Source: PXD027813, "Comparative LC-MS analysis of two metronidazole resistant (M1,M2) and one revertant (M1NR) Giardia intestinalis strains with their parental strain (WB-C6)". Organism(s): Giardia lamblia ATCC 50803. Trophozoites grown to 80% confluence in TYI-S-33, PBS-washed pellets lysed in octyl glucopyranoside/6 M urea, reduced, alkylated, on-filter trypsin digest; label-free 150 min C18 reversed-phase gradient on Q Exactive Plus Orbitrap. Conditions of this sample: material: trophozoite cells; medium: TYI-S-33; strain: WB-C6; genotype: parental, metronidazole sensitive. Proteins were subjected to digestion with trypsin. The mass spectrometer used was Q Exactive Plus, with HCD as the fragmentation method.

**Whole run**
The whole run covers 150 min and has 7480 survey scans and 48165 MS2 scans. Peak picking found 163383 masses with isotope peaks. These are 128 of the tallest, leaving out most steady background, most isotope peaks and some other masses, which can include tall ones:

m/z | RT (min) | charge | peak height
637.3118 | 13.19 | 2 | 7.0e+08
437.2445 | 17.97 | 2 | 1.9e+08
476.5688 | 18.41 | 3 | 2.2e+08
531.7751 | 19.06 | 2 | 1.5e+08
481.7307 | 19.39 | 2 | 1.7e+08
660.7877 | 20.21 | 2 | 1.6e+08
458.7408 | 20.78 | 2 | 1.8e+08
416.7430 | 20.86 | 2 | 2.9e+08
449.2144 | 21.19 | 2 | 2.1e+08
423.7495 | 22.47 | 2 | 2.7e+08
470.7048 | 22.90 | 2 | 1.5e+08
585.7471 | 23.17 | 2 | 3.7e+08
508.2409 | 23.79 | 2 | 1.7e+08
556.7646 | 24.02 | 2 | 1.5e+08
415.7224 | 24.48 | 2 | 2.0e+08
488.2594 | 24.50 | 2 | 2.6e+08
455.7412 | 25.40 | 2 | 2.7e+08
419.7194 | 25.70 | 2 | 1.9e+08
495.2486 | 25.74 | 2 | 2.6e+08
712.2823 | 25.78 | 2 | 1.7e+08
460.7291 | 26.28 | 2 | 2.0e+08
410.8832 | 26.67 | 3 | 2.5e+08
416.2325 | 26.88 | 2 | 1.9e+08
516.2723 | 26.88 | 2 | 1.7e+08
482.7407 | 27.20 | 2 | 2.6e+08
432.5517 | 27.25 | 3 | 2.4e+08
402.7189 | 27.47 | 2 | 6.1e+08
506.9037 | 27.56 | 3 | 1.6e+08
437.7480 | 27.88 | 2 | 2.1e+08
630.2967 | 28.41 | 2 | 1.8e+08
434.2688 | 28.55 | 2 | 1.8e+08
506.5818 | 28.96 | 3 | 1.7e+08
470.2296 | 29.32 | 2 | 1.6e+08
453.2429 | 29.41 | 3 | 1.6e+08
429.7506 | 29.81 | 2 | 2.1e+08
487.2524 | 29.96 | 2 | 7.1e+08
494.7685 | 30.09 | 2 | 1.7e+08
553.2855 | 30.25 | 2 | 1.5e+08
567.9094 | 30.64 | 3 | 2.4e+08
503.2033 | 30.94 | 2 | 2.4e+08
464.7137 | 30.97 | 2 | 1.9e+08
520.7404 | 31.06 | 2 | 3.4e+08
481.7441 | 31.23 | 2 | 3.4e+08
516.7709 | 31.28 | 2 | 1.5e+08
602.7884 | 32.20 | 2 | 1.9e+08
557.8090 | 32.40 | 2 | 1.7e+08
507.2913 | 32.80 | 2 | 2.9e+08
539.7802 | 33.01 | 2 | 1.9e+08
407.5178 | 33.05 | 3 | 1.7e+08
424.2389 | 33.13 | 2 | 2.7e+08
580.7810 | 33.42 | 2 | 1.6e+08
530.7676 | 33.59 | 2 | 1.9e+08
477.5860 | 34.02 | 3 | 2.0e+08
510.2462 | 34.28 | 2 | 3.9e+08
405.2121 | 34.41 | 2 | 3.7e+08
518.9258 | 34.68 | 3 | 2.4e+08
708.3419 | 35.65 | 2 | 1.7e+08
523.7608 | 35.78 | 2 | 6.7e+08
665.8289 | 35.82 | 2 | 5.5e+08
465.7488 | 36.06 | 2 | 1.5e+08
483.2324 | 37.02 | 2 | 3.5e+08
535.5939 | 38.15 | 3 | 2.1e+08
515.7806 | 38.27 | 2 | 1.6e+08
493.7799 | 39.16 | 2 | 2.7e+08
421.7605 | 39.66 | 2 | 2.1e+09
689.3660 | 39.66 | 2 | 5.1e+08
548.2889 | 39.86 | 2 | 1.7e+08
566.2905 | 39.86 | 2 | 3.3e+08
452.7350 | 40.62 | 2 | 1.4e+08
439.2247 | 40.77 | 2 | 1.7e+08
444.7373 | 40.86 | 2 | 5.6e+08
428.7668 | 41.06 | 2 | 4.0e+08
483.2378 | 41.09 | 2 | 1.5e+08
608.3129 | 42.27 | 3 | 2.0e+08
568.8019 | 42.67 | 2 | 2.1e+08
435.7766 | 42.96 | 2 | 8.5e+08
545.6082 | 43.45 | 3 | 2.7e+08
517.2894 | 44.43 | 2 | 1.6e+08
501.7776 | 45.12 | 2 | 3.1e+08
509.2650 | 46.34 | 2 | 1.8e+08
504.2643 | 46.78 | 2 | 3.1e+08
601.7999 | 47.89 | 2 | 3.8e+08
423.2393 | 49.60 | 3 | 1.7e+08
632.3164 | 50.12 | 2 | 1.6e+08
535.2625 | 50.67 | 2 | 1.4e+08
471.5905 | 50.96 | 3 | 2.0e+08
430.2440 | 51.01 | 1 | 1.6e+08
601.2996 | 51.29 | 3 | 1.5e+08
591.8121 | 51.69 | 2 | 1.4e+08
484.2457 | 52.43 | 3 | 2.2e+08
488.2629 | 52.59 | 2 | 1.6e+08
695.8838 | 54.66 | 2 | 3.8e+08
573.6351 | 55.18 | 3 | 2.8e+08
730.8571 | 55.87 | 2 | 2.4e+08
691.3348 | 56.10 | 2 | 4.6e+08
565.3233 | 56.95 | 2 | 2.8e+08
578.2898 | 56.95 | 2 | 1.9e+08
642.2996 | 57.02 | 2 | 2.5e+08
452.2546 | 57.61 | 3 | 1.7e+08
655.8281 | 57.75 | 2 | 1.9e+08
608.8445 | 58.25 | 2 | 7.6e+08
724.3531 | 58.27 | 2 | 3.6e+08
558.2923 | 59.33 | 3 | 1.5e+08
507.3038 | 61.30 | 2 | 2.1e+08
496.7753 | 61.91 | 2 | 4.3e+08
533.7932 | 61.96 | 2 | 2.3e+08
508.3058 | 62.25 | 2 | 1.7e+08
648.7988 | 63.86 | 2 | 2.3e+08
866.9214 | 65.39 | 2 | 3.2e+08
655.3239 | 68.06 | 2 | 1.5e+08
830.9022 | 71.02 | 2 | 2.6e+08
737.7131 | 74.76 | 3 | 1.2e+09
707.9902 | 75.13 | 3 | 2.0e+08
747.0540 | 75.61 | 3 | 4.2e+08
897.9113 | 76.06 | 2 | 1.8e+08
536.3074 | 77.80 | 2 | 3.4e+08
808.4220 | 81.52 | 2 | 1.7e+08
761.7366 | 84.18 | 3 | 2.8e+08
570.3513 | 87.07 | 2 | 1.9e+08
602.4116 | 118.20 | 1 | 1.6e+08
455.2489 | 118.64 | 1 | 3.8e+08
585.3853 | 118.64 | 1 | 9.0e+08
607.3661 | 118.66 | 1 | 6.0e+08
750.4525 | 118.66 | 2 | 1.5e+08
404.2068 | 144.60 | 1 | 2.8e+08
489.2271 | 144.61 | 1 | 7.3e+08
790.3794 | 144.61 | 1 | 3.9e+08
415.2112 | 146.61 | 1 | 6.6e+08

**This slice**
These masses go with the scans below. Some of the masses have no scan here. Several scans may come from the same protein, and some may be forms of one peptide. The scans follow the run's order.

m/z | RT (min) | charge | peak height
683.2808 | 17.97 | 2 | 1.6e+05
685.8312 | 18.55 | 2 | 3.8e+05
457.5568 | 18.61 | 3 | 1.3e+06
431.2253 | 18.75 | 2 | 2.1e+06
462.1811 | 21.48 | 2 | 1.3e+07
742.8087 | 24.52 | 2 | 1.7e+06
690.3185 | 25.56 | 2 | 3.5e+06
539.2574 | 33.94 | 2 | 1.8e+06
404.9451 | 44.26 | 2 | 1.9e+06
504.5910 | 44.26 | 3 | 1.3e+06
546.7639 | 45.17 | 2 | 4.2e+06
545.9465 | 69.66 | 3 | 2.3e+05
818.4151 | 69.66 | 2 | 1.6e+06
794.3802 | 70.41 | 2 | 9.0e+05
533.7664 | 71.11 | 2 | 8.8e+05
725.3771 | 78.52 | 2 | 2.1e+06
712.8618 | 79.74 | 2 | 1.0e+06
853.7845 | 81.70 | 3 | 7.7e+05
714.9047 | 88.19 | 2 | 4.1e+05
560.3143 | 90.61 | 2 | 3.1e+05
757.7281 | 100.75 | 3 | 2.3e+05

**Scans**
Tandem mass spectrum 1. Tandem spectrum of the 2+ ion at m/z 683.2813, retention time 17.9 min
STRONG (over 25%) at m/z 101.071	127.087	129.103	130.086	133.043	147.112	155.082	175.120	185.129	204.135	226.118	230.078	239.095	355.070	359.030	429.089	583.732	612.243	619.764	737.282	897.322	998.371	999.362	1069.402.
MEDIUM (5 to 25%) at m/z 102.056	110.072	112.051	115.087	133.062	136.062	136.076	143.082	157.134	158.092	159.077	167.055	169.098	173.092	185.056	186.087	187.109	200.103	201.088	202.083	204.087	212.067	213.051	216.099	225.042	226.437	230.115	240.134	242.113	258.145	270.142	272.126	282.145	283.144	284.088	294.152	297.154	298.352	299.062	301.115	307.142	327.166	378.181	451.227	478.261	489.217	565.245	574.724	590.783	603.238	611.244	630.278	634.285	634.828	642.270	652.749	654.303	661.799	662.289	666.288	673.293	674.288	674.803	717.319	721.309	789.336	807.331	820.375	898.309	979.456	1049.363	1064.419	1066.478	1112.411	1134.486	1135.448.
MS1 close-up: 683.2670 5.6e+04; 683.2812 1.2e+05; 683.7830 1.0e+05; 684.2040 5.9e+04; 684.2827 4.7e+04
Call: AAGPATC(+57.02)TDC(+57.02)ADR
Probability correct: 0.99
From: High cysteine membrane protein TMK-like (GL50803_00113416, A0A644F0B6)
Ions assigned:
* 583.732 = y10++
* 998.371 = y8
* 897.322 = y7
* 612.243 = y11++
* 175.120 = y1
* 226.118 = int AGP
* 737.282 = y6
* 1069.402 = y9
* 133.043 = C(cam) immonium
* 143.082 = b2
* 200.103 = b3
* 574.724 = y10-H2O++
* 115.087 = a2
* 603.238 = y11-H2O++
* 327.166 = int GPAT
* 158.092 = y1-NH3
* 297.154 = b4
* 451.227 = b6-H2O

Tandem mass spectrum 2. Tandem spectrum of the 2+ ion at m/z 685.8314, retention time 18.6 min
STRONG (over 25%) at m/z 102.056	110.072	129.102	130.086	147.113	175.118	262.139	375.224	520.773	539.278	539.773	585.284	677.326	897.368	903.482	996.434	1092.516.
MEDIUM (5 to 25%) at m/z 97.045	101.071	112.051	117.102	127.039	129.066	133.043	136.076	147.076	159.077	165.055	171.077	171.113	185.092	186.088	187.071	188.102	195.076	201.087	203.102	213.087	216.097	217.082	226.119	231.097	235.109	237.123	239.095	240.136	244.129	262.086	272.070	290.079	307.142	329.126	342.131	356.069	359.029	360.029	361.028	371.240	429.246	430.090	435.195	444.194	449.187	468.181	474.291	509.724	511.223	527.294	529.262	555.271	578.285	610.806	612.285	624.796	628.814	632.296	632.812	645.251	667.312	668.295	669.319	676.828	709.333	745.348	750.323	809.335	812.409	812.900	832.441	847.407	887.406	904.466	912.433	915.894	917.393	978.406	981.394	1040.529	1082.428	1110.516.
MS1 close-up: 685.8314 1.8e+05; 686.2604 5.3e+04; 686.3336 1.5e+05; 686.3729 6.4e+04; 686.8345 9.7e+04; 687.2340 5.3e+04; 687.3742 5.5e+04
Call: NTDHATQEVIDK
Probability correct: 0.99
From: Transcription factor (GL50803_0016568, A8BJJ3)
Ions assigned:
* 129.102 = y1-H2O
* 147.113 = y1
* 262.139 = y2
* 677.326 = p-H2O++ iso1
* 110.072 = H immonium
* 996.434 = b9
* 102.056 = E immonium
* 903.482 = y8
* 520.773 = y9++
* 897.368 = b8
* 130.086 = y1-NH3
* 375.224 = y3
* 676.828 = p-H2O++
* 832.441 = y7
* 578.285 = y10++
* 474.291 = y4
* 216.097 = b2
* 468.181 = b4
* 101.071 = Q immonium
* 628.814 = y11++
* 244.129 = y2-H2O
* 449.187 = b8++
* 188.102 = a2
* 1040.529 = y9
* 750.323 = b7-H2O

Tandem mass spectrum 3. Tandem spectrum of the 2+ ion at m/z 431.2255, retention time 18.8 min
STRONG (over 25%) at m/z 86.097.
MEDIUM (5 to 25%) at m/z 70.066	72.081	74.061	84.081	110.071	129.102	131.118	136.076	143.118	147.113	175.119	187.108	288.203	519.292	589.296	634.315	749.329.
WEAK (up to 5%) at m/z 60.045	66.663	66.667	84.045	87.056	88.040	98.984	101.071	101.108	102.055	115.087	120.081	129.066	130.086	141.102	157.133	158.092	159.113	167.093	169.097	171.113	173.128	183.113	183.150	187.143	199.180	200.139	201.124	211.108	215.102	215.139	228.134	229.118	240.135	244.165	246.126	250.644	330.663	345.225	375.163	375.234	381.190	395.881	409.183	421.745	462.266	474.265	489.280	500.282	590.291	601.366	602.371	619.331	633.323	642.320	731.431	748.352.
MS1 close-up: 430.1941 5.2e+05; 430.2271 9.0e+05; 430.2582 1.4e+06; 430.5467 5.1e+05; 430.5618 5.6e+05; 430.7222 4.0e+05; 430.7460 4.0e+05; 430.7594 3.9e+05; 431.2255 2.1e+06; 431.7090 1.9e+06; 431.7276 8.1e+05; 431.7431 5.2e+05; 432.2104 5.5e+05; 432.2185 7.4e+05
Call: LNDGSSLR
Probability correct: 0.99
From: Transcription factor (GL50803_0016568, A8BJJ3)
Ions assigned:
* 86.097 = L/I immonium
* 175.119 = y1
* 634.315 = y6
* 288.203 = y2
* 519.292 = y5
* 748.352 = y7
* 200.139 = a2
* 211.108 = b2-NH3
* 88.040 = D immonium
* 87.056 = N immonium
* 375.234 = y3
* 60.045 = S immonium
* 158.092 = y1-NH3
* 228.134 = b2
* 462.266 = y4

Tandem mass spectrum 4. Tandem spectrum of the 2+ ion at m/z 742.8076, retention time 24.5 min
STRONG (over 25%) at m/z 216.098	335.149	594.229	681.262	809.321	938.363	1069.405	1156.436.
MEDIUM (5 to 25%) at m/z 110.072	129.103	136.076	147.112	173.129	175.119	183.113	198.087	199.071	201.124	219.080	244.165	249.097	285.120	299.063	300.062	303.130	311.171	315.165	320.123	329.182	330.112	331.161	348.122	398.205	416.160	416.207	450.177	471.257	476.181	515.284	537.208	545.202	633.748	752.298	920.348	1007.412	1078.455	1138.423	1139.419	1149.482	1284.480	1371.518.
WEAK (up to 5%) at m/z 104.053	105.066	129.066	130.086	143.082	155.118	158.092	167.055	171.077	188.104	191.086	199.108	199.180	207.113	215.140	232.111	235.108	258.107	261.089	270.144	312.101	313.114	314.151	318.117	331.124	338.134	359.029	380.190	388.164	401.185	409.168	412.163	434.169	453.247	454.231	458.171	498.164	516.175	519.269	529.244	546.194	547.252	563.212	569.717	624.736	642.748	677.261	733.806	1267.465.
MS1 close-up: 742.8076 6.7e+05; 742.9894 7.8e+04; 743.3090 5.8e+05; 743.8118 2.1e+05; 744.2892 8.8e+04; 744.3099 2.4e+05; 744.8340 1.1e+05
Call: ISQSMEGASGSDC(+57.02)R
Probability correct: 0.99
From: 26S protease regulatory subunit 8 (GL50803_0017106, A8BJ82)
Ions assigned:
* 809.321 = y8
* 938.363 = y9
* 335.149 = y2
* 1156.436 = y11
* 681.262 = y6
* 1069.405 = y10
* 594.229 = y5
* 216.098 = int SQ
* 752.298 = y7
* 311.171 = b3-H2O
* 633.748 = y12-H2O++
* 201.124 = b2
* 303.130 = int SQS
* 175.119 = y1
* 173.129 = a2
* 398.205 = b4-H2O
* 285.120 = int SQS-H2O
* 198.087 = int SQ-H2O
* 920.348 = y9-H2O
* 219.080 = int SM
* 1371.518 = y13
* 329.182 = b3
* 1139.419 = y11-NH3
* 348.122 = int SME
* 183.113 = b2-H2O
* 450.177 = y3
* 1138.423 = y11-H2O
* 330.112 = int SME-H2O
* 476.181 = int QSME
* 537.208 = y4
* 188.104 = int SQ-CO
* 733.806 = p-H2O++
* 104.053 = M immonium
* 529.244 = b5-H2O
* 1267.465 = y12-NH3
* 261.089 = int ME
* 642.748 = y12++
* 434.169 = int SQSM
* 677.261 = y13-H2O++
* 129.066 = int GA
* 547.252 = b5
* 258.107 = int EGA
* 569.717 = y11-H2O++
* 158.092 = y1-NH3
* 191.086 = int SM-CO

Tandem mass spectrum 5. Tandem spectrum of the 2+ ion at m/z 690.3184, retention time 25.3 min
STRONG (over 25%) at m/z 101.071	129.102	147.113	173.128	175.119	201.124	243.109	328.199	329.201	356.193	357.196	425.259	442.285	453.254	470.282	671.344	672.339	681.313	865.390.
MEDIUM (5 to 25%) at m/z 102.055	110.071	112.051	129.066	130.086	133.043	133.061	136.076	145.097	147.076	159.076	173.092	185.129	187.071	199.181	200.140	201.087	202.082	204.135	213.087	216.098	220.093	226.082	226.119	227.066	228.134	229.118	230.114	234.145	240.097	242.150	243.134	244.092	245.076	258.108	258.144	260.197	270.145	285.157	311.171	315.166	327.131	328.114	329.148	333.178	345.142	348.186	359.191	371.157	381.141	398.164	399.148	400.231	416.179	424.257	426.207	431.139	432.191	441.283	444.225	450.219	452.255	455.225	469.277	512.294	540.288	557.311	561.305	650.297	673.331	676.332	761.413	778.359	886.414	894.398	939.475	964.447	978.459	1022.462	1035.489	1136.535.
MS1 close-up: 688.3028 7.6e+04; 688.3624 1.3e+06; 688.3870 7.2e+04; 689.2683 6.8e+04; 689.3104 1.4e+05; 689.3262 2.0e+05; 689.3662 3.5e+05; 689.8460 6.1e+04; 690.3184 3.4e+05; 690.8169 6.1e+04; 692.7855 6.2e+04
Call: QDTAVSQAEDSTK
Probability correct: 0.99
From: Uncharacterized protein (GL50803_0014901, D3KHB4)
Ions assigned:
* 865.390 = y8
* 129.102 = y1-H2O
* 681.313 = p-H2O++
* 147.113 = y1
* 101.071 = a1
* 964.447 = y9
* 399.148 = b4-NH3
* 244.092 = b2
* 216.098 = a2
* 328.114 = b3-NH3
* 130.086 = y1-NH3
* 1136.535 = y11
* 102.055 = E immonium
* 226.082 = b2-H2O
* 327.131 = b3-H2O
* 345.142 = b3
* 650.297 = y6
* 416.179 = b4
* 450.219 = y4
* 1035.489 = y10
* 778.359 = y7
* 227.066 = b2-NH3
* 398.164 = b4-H2O

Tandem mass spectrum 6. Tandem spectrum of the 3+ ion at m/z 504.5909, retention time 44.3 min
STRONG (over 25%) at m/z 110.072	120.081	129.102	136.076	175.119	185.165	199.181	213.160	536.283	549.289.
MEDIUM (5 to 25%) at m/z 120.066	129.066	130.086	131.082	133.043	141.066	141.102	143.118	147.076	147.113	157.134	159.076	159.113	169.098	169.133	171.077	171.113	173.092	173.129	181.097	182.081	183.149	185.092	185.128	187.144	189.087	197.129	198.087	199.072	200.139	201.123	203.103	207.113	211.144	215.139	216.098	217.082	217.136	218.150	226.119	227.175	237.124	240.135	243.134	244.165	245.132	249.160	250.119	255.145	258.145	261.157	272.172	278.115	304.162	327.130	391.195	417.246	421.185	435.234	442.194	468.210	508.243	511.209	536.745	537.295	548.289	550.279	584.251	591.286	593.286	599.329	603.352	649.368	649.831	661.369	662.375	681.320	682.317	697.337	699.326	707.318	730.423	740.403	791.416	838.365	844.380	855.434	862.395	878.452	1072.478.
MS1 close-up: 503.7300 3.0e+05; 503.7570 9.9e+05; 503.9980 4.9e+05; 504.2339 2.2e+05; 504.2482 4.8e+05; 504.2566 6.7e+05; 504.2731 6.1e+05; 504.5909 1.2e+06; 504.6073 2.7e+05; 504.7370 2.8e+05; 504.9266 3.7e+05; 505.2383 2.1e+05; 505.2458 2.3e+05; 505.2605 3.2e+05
Call: EKPTQDYITYPR at M+1
Probability correct: 0.99
From: Phosphorylase B kinase gamma catalytic chain (GL50803_0095563, A8B374)
Ions assigned:
* 136.076 = Y immonium
* 536.283 = y4
* 175.119 = y1
* 649.368 = y5
* 272.172 = y2
* 240.135 = b2-H2O
* 255.145 = y2-NH3
* 435.234 = y3
* 442.194 = int PTQD
* 699.326 = b6
* 169.098 = b3-H2O++
* 682.317 = b6-H2O iso1
* 258.145 = b2
* 862.395 = b7
* 844.380 = b7-H2O
* 681.320 = b6-H2O

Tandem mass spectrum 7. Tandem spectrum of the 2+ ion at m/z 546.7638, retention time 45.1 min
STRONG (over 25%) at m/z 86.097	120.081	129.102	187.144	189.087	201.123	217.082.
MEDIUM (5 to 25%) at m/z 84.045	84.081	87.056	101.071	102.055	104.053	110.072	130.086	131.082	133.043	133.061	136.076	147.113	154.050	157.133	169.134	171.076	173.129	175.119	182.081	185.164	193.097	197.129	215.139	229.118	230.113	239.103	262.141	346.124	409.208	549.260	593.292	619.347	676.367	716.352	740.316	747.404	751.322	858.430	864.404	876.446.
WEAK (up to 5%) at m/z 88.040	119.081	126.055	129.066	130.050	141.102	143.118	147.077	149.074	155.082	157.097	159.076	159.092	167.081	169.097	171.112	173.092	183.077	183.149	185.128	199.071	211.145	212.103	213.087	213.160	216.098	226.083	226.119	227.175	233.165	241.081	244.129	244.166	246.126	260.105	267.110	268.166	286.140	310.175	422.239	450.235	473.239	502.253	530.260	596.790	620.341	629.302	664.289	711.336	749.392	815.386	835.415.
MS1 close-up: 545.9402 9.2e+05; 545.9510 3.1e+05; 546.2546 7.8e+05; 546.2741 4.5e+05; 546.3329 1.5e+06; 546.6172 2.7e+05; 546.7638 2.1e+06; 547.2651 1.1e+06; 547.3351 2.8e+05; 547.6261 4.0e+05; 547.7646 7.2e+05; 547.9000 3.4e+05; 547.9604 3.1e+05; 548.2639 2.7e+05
Call: SEEAGPLFDK
Probability correct: 0.99
From: D-aminoacyl-tRNA deacylase (GL50803_0013832, A8BHY6)
Ions assigned:
* 86.097 = L/I immonium
* 189.087 = a2
* 217.082 = b2
* 129.102 = y1-H2O
* 120.081 = F immonium
* 676.367 = y6
* 747.404 = y7
* 876.446 = y8
* 147.113 = y1
* 84.081 = K-NH3 immonium
* 84.045 = E-H2O immonium
* 102.055 = E immonium
* 409.208 = y3
* 346.124 = b3
* 262.141 = y2
* 619.347 = y5
* 130.086 = y1-NH3
* 858.430 = y8-H2O
* 473.239 = int PLFD
* 226.119 = int AGP
* 88.040 = D immonium
* 199.071 = b2-H2O
* 310.175 = y5++
* 244.129 = y2-H2O
* 268.166 = int GPL

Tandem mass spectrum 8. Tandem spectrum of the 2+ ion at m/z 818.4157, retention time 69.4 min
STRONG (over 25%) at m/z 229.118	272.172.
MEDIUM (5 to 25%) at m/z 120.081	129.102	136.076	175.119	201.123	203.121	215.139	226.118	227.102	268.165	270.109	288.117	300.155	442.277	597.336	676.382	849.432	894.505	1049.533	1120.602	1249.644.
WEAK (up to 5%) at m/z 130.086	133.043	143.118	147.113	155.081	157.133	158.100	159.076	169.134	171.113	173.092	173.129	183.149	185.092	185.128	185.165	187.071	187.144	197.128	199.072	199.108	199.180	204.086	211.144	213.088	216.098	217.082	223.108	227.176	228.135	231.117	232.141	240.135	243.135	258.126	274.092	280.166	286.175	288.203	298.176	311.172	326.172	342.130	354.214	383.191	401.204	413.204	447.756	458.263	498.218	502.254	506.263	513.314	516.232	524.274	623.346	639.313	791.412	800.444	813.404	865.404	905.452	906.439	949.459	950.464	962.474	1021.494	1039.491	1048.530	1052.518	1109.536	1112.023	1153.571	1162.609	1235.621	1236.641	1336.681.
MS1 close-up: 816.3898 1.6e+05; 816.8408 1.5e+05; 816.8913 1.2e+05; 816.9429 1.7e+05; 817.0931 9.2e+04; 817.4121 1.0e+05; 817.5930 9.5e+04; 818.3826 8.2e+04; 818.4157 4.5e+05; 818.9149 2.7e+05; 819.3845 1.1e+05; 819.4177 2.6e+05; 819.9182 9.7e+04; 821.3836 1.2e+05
Call: DLATDPEPTVPLDPR
Probability correct: 0.99
From: Phosphorylase B kinase gamma catalytic chain (GL50803_0095563, A8B374)
Ions assigned:
* 272.172 = y2
* 229.118 = b2
* 1120.602 = y10
* 597.336 = y5
* 894.505 = y8
* 201.123 = a2
* 300.155 = b3
* 175.119 = y1
* 227.102 = int PE
* 270.109 = int ATD-H2O
* 268.165 = int LAT-H2O
* 288.117 = int ATD
* 197.128 = int VP
* 183.149 = int PL-CO
* 498.218 = b5-H2O
* 199.108 = int PT
* 173.092 = int AT
* 383.191 = b4-H2O
* 401.204 = b4
* 1235.621 = y11
* 298.176 = int PTV
* 447.756 = y8++
* 155.081 = int AT-H2O
* 185.128 = int LA
* 211.144 = int PL
* 516.232 = b5
* 157.133 = int LA-CO
* 342.130 = int DPE
* 280.166 = int PTV-H2O
* 286.175 = int LAT
* 1336.681 = y12
* 169.134 = int VP-CO
* 1039.491 = b10
* 524.274 = int PEPTV
* 217.082 = int TD
* 326.172 = int PLD
* 199.072 = int TD-H2O
* 185.092 = int DP-CO
* 213.088 = int DP
* 171.113 = int PT-CO

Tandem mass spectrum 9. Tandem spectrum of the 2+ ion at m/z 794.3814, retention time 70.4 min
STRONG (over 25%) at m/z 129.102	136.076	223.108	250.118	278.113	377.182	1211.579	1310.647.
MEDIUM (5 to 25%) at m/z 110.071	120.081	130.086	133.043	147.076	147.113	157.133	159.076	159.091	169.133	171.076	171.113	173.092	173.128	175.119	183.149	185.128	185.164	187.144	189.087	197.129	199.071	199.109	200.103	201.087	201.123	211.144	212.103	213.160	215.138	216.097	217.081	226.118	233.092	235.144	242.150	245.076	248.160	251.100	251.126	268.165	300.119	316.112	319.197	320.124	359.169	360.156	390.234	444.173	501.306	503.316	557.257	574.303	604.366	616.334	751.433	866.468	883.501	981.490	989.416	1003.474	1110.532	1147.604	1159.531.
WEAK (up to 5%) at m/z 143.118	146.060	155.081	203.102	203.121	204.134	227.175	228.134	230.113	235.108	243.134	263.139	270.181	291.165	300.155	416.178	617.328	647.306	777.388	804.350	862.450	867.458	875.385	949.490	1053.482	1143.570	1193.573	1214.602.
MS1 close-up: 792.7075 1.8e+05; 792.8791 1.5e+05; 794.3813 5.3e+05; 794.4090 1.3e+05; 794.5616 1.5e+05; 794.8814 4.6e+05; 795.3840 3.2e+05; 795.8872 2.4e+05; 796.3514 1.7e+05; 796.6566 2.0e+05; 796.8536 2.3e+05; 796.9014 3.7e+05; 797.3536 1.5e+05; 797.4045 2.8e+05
Call: NYVTEDDFTLAATK
Probability correct: 0.99
From: 26S protease regulatory subunit 8 (GL50803_0017106, A8BJ82)
Ions assigned:
* 250.118 = a2
* 278.113 = b2
* 1211.579 = y11
* 136.076 = Y immonium
* 377.182 = b3
* 1310.647 = y12
* 129.102 = y1-H2O
* 120.081 = F immonium
* 147.113 = y1
* 1110.532 = y10
* 201.123 = int VT
* 981.490 = y9
* 390.234 = y4
* 173.128 = int VT-CO
* 245.076 = int ED
* 185.128 = int LA
* 248.160 = y2
* 215.138 = int TL
* 503.316 = y5
* 187.144 = int TL-CO
* 217.081 = int ED-CO
* 319.197 = y3
* 157.133 = int LA-CO
* 866.468 = y8
* 130.086 = y1-NH3
* 197.129 = int TL-H2O
* 173.092 = int AT
* 235.144 = int YV-CO
* 360.156 = b3-NH3
* 751.433 = y7
* 359.169 = b3-H2O
* 604.366 = y6
* 1193.573 = y11-H2O
* 155.081 = int AT-H2O
* 263.139 = int YV

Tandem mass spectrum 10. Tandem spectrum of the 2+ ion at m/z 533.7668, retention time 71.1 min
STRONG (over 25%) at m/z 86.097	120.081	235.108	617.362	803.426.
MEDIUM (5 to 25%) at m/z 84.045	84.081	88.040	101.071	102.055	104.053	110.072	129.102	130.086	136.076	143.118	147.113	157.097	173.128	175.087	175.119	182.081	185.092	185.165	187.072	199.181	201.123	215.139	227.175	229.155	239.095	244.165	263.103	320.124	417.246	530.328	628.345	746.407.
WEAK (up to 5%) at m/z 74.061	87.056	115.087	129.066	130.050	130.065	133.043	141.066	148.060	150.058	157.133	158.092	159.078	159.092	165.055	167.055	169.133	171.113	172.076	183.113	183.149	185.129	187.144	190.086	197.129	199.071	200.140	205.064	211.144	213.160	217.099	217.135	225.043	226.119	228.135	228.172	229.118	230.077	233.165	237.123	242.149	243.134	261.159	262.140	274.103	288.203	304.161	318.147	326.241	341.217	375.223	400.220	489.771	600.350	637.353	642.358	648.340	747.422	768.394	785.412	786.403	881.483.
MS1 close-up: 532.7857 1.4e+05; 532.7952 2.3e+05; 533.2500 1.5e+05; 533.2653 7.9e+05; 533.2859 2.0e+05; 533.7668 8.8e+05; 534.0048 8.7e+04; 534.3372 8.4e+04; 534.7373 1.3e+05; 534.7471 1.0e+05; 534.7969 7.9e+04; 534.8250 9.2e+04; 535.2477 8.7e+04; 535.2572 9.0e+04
Call: DFGESLLER at M+1
Probability correct: 0.99
From: Transcription factor (GL50803_0016568, A8BJJ3)
Ions assigned:
* 235.108 = a2
* 86.097 = L/I immonium
* 803.426 = y7
* 120.081 = F immonium
* 617.362 = y5
* 175.119 = y1
* 263.103 = b2
* 102.055 = E immonium
* 84.045 = E-H2O immonium
* 187.072 = int GE
* 201.123 = int SL
* 173.128 = int SL-CO
* 417.246 = y3
* 320.124 = b3
* 746.407 = y6
* 215.139 = int LE-CO
* 88.040 = a1
* 530.328 = y4
* 227.175 = int LL
* 199.181 = int LL-CO
* 304.161 = y2
* 785.412 = y7-H2O
* 786.403 = y7-NH3
* 274.103 = int GES
* 400.220 = y3-NH3
* 243.134 = int LE
* 183.113 = int SL-H2O
* 158.092 = y1-NH3

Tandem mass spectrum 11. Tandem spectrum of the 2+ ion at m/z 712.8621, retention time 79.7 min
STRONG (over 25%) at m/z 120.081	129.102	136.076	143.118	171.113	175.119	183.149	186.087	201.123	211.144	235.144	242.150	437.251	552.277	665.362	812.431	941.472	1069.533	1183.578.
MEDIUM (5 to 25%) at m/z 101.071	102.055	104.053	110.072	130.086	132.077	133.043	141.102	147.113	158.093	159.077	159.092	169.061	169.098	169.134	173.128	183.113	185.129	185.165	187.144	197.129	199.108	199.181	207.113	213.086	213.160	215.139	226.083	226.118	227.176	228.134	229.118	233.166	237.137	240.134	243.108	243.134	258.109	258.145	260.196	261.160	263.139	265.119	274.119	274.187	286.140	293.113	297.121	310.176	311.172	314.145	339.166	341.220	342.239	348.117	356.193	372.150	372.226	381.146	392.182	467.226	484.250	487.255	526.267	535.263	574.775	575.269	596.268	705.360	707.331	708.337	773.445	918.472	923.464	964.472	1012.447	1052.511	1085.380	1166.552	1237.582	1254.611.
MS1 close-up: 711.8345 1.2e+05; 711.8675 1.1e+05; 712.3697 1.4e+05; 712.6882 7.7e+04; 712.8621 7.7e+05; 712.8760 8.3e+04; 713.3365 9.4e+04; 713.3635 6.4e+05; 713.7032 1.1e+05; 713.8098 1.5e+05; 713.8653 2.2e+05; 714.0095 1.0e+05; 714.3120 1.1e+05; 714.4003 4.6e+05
Call: GLANQEFLDYVR
Probability correct: 0.99
From: Transcription factor (GL50803_0016568, A8BJJ3)
Ions assigned:
* 812.431 = y6
* 136.076 = Y immonium
* 171.113 = b2
* 941.472 = y7
* 143.118 = a2
* 120.081 = F immonium
* 175.119 = y1
* 437.251 = y3
* 552.277 = y4
* 665.362 = y5
* 1069.533 = y8
* 201.123 = int LD-CO
* 242.150 = b3
* 1183.578 = y9
* 235.144 = int YV-CO
* 186.087 = int AN
* 101.071 = Q immonium
* 1254.611 = y10
* 243.108 = int NQ
* 274.187 = y2
* 102.055 = E immonium
* 1052.511 = y8-NH3
* 263.139 = int YV
* 467.226 = b5-NH3
* 596.268 = b6-NH3
* 356.193 = b4
* 526.267 = y8-H2O++
* 229.118 = int LD
* 923.464 = y7-H2O
* 261.160 = int FL
* 392.182 = int LDY
* 314.145 = int ANQ
* 158.093 = y1-NH3
* 185.129 = int LA
* 258.109 = int QE
* 233.166 = int FL-CO
* 1166.552 = y9-NH3
* 1237.582 = y10-NH3
* 372.150 = int NQE
* 339.166 = b4-NH3
* 535.263 = y8++
* 484.250 = b5

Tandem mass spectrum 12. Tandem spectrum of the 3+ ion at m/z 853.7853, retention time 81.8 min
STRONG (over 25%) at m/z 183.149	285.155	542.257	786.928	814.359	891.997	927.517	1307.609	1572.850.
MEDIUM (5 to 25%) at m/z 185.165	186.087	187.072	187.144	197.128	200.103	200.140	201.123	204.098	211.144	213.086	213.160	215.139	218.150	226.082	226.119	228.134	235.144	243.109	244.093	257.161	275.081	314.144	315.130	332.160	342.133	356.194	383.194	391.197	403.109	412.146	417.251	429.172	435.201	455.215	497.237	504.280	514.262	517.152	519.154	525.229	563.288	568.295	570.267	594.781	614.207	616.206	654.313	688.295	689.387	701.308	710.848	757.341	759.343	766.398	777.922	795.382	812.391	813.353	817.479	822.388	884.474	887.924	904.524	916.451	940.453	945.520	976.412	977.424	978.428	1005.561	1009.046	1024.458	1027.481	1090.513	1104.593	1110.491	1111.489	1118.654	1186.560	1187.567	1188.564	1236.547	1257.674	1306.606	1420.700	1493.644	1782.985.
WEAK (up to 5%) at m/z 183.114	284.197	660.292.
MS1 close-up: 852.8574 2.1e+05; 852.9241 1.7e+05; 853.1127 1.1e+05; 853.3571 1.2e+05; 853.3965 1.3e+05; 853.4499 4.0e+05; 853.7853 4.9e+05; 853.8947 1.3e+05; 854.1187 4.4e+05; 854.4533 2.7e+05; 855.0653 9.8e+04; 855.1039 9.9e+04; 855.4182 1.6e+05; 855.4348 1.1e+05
Call: DAQNLYAPIPDELLTSKPTTATAK at M+1
Probability correct: 0.99
From: Transcription factor (GL50803_0016568, A8BJJ3)
Ions assigned:
* 786.928 = y15++
* 891.997 = y17++
* 1572.850 = y15
* 927.517 = y18++
* 542.257 = b5
* 689.387 = y7
* 1009.046 = y19++
* 429.172 = b4
* 1005.561 = y10
* 315.130 = b3
* 455.215 = int IPDE
* 187.072 = b2
* 332.160 = int YAP
* 391.197 = int NLY
* 525.229 = b5-NH3
* 568.295 = int PDELL
* 342.133 = int PDE
* 688.295 = b6-NH3
* 201.123 = y2-NH3
* 412.146 = b4-NH3
* 777.922 = y15-H2O++
* 514.262 = a5
* 200.140 = y2-H2O
* 314.144 = int AQN
* 218.150 = y2
* 817.479 = y8
* 356.194 = int QNL
* 1782.985 = y17

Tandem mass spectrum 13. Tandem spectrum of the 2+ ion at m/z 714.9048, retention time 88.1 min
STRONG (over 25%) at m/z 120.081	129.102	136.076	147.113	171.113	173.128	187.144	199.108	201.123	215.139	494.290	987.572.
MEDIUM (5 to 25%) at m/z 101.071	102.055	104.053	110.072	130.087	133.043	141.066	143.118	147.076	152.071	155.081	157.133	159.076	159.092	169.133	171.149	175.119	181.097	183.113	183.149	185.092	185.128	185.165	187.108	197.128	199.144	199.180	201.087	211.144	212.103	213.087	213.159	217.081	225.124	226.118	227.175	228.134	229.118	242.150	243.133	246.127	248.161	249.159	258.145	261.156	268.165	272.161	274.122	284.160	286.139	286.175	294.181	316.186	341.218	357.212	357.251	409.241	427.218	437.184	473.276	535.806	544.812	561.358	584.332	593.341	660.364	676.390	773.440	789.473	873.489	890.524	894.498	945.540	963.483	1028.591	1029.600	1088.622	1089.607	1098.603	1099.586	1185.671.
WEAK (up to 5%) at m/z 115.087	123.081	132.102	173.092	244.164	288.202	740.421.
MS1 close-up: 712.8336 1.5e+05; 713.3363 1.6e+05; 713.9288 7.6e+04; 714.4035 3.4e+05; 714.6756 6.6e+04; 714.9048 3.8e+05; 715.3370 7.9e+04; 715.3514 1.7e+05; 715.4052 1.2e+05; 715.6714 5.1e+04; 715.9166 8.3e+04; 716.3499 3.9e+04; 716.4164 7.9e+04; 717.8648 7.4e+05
Call: ELPTPTLDSLLTK at M+1
Probability correct: 0.99
From: Phosphorylase B kinase gamma catalytic chain (GL50803_0095563, A8B374)
Ions assigned:
* 987.572 = y9
* 494.290 = y9++
* 215.139 = a2
* 147.113 = y1
* 129.102 = y1-H2O
* 243.133 = b2
* 1185.671 = y11
* 890.524 = y8
* 130.087 = y1-NH3
* 102.055 = a1
* 593.341 = y11++
* 676.390 = y6
* 789.473 = y7
* 225.124 = b2-H2O
* 248.161 = y2
* 1088.622 = y10
* 427.218 = int PTLD
* 561.358 = y5
* 584.332 = y11-H2O++
* 544.812 = y10++
* 873.489 = y8-NH3
* 535.806 = y10-H2O++

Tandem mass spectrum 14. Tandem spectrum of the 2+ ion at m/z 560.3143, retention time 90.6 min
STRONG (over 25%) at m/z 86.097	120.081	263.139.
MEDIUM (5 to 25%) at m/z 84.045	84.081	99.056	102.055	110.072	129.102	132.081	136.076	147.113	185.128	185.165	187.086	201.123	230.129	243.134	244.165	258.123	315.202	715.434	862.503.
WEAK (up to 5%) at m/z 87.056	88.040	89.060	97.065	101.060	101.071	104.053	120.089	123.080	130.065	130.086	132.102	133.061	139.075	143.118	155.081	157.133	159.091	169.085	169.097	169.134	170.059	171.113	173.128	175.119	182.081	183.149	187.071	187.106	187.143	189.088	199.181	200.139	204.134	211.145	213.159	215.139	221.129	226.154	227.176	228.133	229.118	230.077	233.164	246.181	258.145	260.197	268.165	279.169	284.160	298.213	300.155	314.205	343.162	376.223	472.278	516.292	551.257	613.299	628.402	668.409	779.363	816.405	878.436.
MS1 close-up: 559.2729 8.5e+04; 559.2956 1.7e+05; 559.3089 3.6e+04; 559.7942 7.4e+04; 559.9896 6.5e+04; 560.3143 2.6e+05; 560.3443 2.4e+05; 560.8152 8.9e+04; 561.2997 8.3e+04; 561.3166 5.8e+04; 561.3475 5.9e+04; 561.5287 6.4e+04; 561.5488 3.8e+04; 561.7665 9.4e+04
Call: AWFSSLLAPK
Probability correct: 0.98
From: Transcription factor (GL50803_0016568, A8BJJ3)
Ions assigned:
* 86.097 = L/I immonium
* 120.081 = F immonium
* 258.123 = b2
* 230.129 = a2
* 862.503 = y8
* 244.165 = y2
* 129.102 = y1-H2O
* 715.434 = y7
* 315.202 = y3
* 147.113 = y1
* 84.081 = K-NH3 immonium
* 130.086 = y1-NH3
* 159.091 = W immonium
* 628.402 = y6
* 226.154 = y2-H2O
* 314.205 = int SLL
* 298.213 = int LLA

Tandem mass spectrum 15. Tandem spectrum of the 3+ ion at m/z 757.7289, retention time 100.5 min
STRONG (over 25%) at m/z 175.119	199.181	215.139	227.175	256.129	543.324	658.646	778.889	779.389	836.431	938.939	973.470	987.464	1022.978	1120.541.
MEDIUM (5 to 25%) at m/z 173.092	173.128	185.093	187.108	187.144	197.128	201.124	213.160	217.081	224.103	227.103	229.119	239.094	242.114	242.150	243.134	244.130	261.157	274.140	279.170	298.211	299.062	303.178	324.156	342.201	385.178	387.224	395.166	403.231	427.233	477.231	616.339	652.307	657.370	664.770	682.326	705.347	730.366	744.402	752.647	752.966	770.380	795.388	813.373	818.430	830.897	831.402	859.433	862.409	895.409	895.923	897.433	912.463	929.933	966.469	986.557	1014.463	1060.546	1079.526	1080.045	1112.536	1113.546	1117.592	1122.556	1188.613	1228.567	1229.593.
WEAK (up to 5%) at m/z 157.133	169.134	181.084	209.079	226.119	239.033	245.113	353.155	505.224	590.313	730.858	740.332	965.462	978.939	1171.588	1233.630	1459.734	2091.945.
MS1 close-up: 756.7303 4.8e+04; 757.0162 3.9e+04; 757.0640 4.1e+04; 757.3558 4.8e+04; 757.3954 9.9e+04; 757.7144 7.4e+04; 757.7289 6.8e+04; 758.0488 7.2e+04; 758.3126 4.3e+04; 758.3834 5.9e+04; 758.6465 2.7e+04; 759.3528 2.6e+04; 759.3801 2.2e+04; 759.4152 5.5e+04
Call: SSVLLDVPPELFNDSNPSLAR at M+1
Probability correct: 0.99
From: Phosphorylase B kinase gamma catalytic chain (GL50803_0095563, A8B374)
Ions assigned:
* 779.389 = y14++ iso1
* 778.889 = y14++
* 175.119 = y1
* 256.129 = b3-H2O
* 973.470 = y9
* 543.324 = y5
* 1120.541 = y10
* 274.140 = b3
* 770.380 = y14-NH3++
* 744.402 = y7
* 859.433 = y8
* 342.201 = int LLD
* 324.156 = int PPE
* 387.224 = b4
* 730.366 = y13++
* 657.370 = y6
* 1459.734 = y13
* 1233.630 = y11

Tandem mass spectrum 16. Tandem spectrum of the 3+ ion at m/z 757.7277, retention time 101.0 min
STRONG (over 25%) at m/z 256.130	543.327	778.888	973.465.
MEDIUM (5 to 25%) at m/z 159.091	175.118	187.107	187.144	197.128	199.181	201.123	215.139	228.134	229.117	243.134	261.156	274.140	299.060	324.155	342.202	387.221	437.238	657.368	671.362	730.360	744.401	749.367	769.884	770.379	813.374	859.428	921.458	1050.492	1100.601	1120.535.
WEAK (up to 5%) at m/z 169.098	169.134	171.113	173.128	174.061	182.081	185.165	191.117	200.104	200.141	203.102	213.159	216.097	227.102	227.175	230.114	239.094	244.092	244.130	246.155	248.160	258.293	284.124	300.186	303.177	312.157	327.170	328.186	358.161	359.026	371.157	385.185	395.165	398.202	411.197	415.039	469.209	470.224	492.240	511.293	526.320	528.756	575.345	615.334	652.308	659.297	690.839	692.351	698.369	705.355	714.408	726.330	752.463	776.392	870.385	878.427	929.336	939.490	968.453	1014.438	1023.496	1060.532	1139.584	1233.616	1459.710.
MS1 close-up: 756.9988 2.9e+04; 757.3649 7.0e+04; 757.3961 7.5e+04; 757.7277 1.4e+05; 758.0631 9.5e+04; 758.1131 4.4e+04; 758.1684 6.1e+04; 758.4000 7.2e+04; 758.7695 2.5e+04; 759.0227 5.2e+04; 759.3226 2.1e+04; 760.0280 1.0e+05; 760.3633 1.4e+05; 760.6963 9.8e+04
Call: SSVLLDVPPELFNDSNPSLAR at M+1
Probability correct: 0.99
From: Phosphorylase B kinase gamma catalytic chain (GL50803_0095563, A8B374)
Ions assigned:
* 778.888 = y14++
* 543.327 = y5
* 256.130 = b3-H2O
* 973.465 = y9
* 744.401 = y7
* 1120.535 = y10
* 770.379 = y14-NH3++
* 274.140 = b3
* 175.118 = y1
* 387.221 = b4
* 859.428 = y8
* 657.368 = y6
* 730.360 = y13++
* 201.123 = int SL
* 324.155 = int PPE
* 229.117 = int LD
* 199.181 = int LL-CO
* 769.884 = y14-H2O++
* 197.128 = int VP
* 187.107 = int SV
* 342.202 = int LLD
* 437.238 = int PPEL
* 215.139 = int EL-CO
* 243.134 = int EL
* 169.098 = int SV-H2O
* 227.175 = int LL
* 1233.616 = y11
* 615.334 = b6
* 1459.710 = y13
* 173.128 = int SL-CO
* 714.408 = b7
* 246.155 = y2
* 227.102 = int PE
* 185.165 = int VL-CO
* 328.186 = int LDV
* 169.134 = int VP-CO
* 213.159 = int VL
* 312.157 = int DVP

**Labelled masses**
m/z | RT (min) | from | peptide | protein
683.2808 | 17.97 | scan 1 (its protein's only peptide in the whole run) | AAGPATC(+57.02)TDC(+57.02)ADR | High cysteine membrane protein TMK-like (A0A644F0B6) (rests on one peptide)
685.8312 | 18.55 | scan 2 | NTDHATQEVIDK | Transcription factor (A8BJJ3)
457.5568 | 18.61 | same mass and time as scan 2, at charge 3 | NTDHATQEVIDK | Transcription factor (A8BJJ3)
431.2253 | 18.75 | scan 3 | LNDGSSLR | Transcription factor (A8BJJ3)
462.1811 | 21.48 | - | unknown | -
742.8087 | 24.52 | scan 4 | ISQSMEGASGSDC(+57.02)R | 26S protease regulatory subunit 8 (A8BJ82)
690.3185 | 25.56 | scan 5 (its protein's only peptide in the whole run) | QDTAVSQAEDSTK | Uncharacterized protein (D3KHB4) (rests on one peptide)
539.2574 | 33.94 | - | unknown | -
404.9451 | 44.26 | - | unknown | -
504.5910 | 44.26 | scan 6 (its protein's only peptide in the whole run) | EKPTQDYITYPR at M+1 | Phosphorylase B kinase gamma catalytic chain (A8B374) (rests on one peptide)
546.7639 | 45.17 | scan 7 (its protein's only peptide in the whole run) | SEEAGPLFDK | D-aminoacyl-tRNA deacylase (A8BHY6) (rests on one peptide)
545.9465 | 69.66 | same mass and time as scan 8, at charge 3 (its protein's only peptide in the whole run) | DLATDPEPTVPLDPR | Phosphorylase B kinase gamma catalytic chain (A8B374) (rests on one peptide)
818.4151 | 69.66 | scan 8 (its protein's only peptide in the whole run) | DLATDPEPTVPLDPR | Phosphorylase B kinase gamma catalytic chain (A8B374) (rests on one peptide)
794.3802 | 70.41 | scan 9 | NYVTEDDFTLAATK | 26S protease regulatory subunit 8 (A8BJ82)
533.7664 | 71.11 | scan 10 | DFGESLLER at M+1 | Transcription factor (A8BJJ3)
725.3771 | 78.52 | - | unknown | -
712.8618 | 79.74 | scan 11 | GLANQEFLDYVR | Transcription factor (A8BJJ3)
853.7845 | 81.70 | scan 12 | DAQNLYAPIPDELLTSKPTTATAK at M+1 | Transcription factor (A8BJJ3)
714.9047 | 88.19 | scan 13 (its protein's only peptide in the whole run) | ELPTPTLDSLLTK at M+1 | Phosphorylase B kinase gamma catalytic chain (A8B374) (rests on one peptide)
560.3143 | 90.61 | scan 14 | AWFSSLLAPK | Transcription factor (A8BJJ3)
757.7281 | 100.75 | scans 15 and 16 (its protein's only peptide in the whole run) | SSVLLDVPPELFNDSNPSLAR at M+1 | Phosphorylase B kinase gamma catalytic chain (A8B374) (rests on one peptide)

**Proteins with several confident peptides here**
- Scans 2, 3, 10, 11, 12 and 14: 6 peptides of Transcription factor (GL50803_0016568, A8BJJ3). These scans cover residues 339-350, 380-397, 633-641, 802-825 and 840-851 of its 945 residues.
- Scans 4 and 9: 2 peptides of 26S protease regulatory subunit 8 (GL50803_0017106, A8BJ82). These scans cover residues 341-354 and 370-383 of its 401 residues.
- Scans 6, 8, 13, 15 and 16: 4 peptides of Phosphorylase B kinase gamma catalytic chain (GL50803_0095563, A8B374). These scans cover residues 643-654, 1094-1114 and 1176-1203 of its 1461 residues.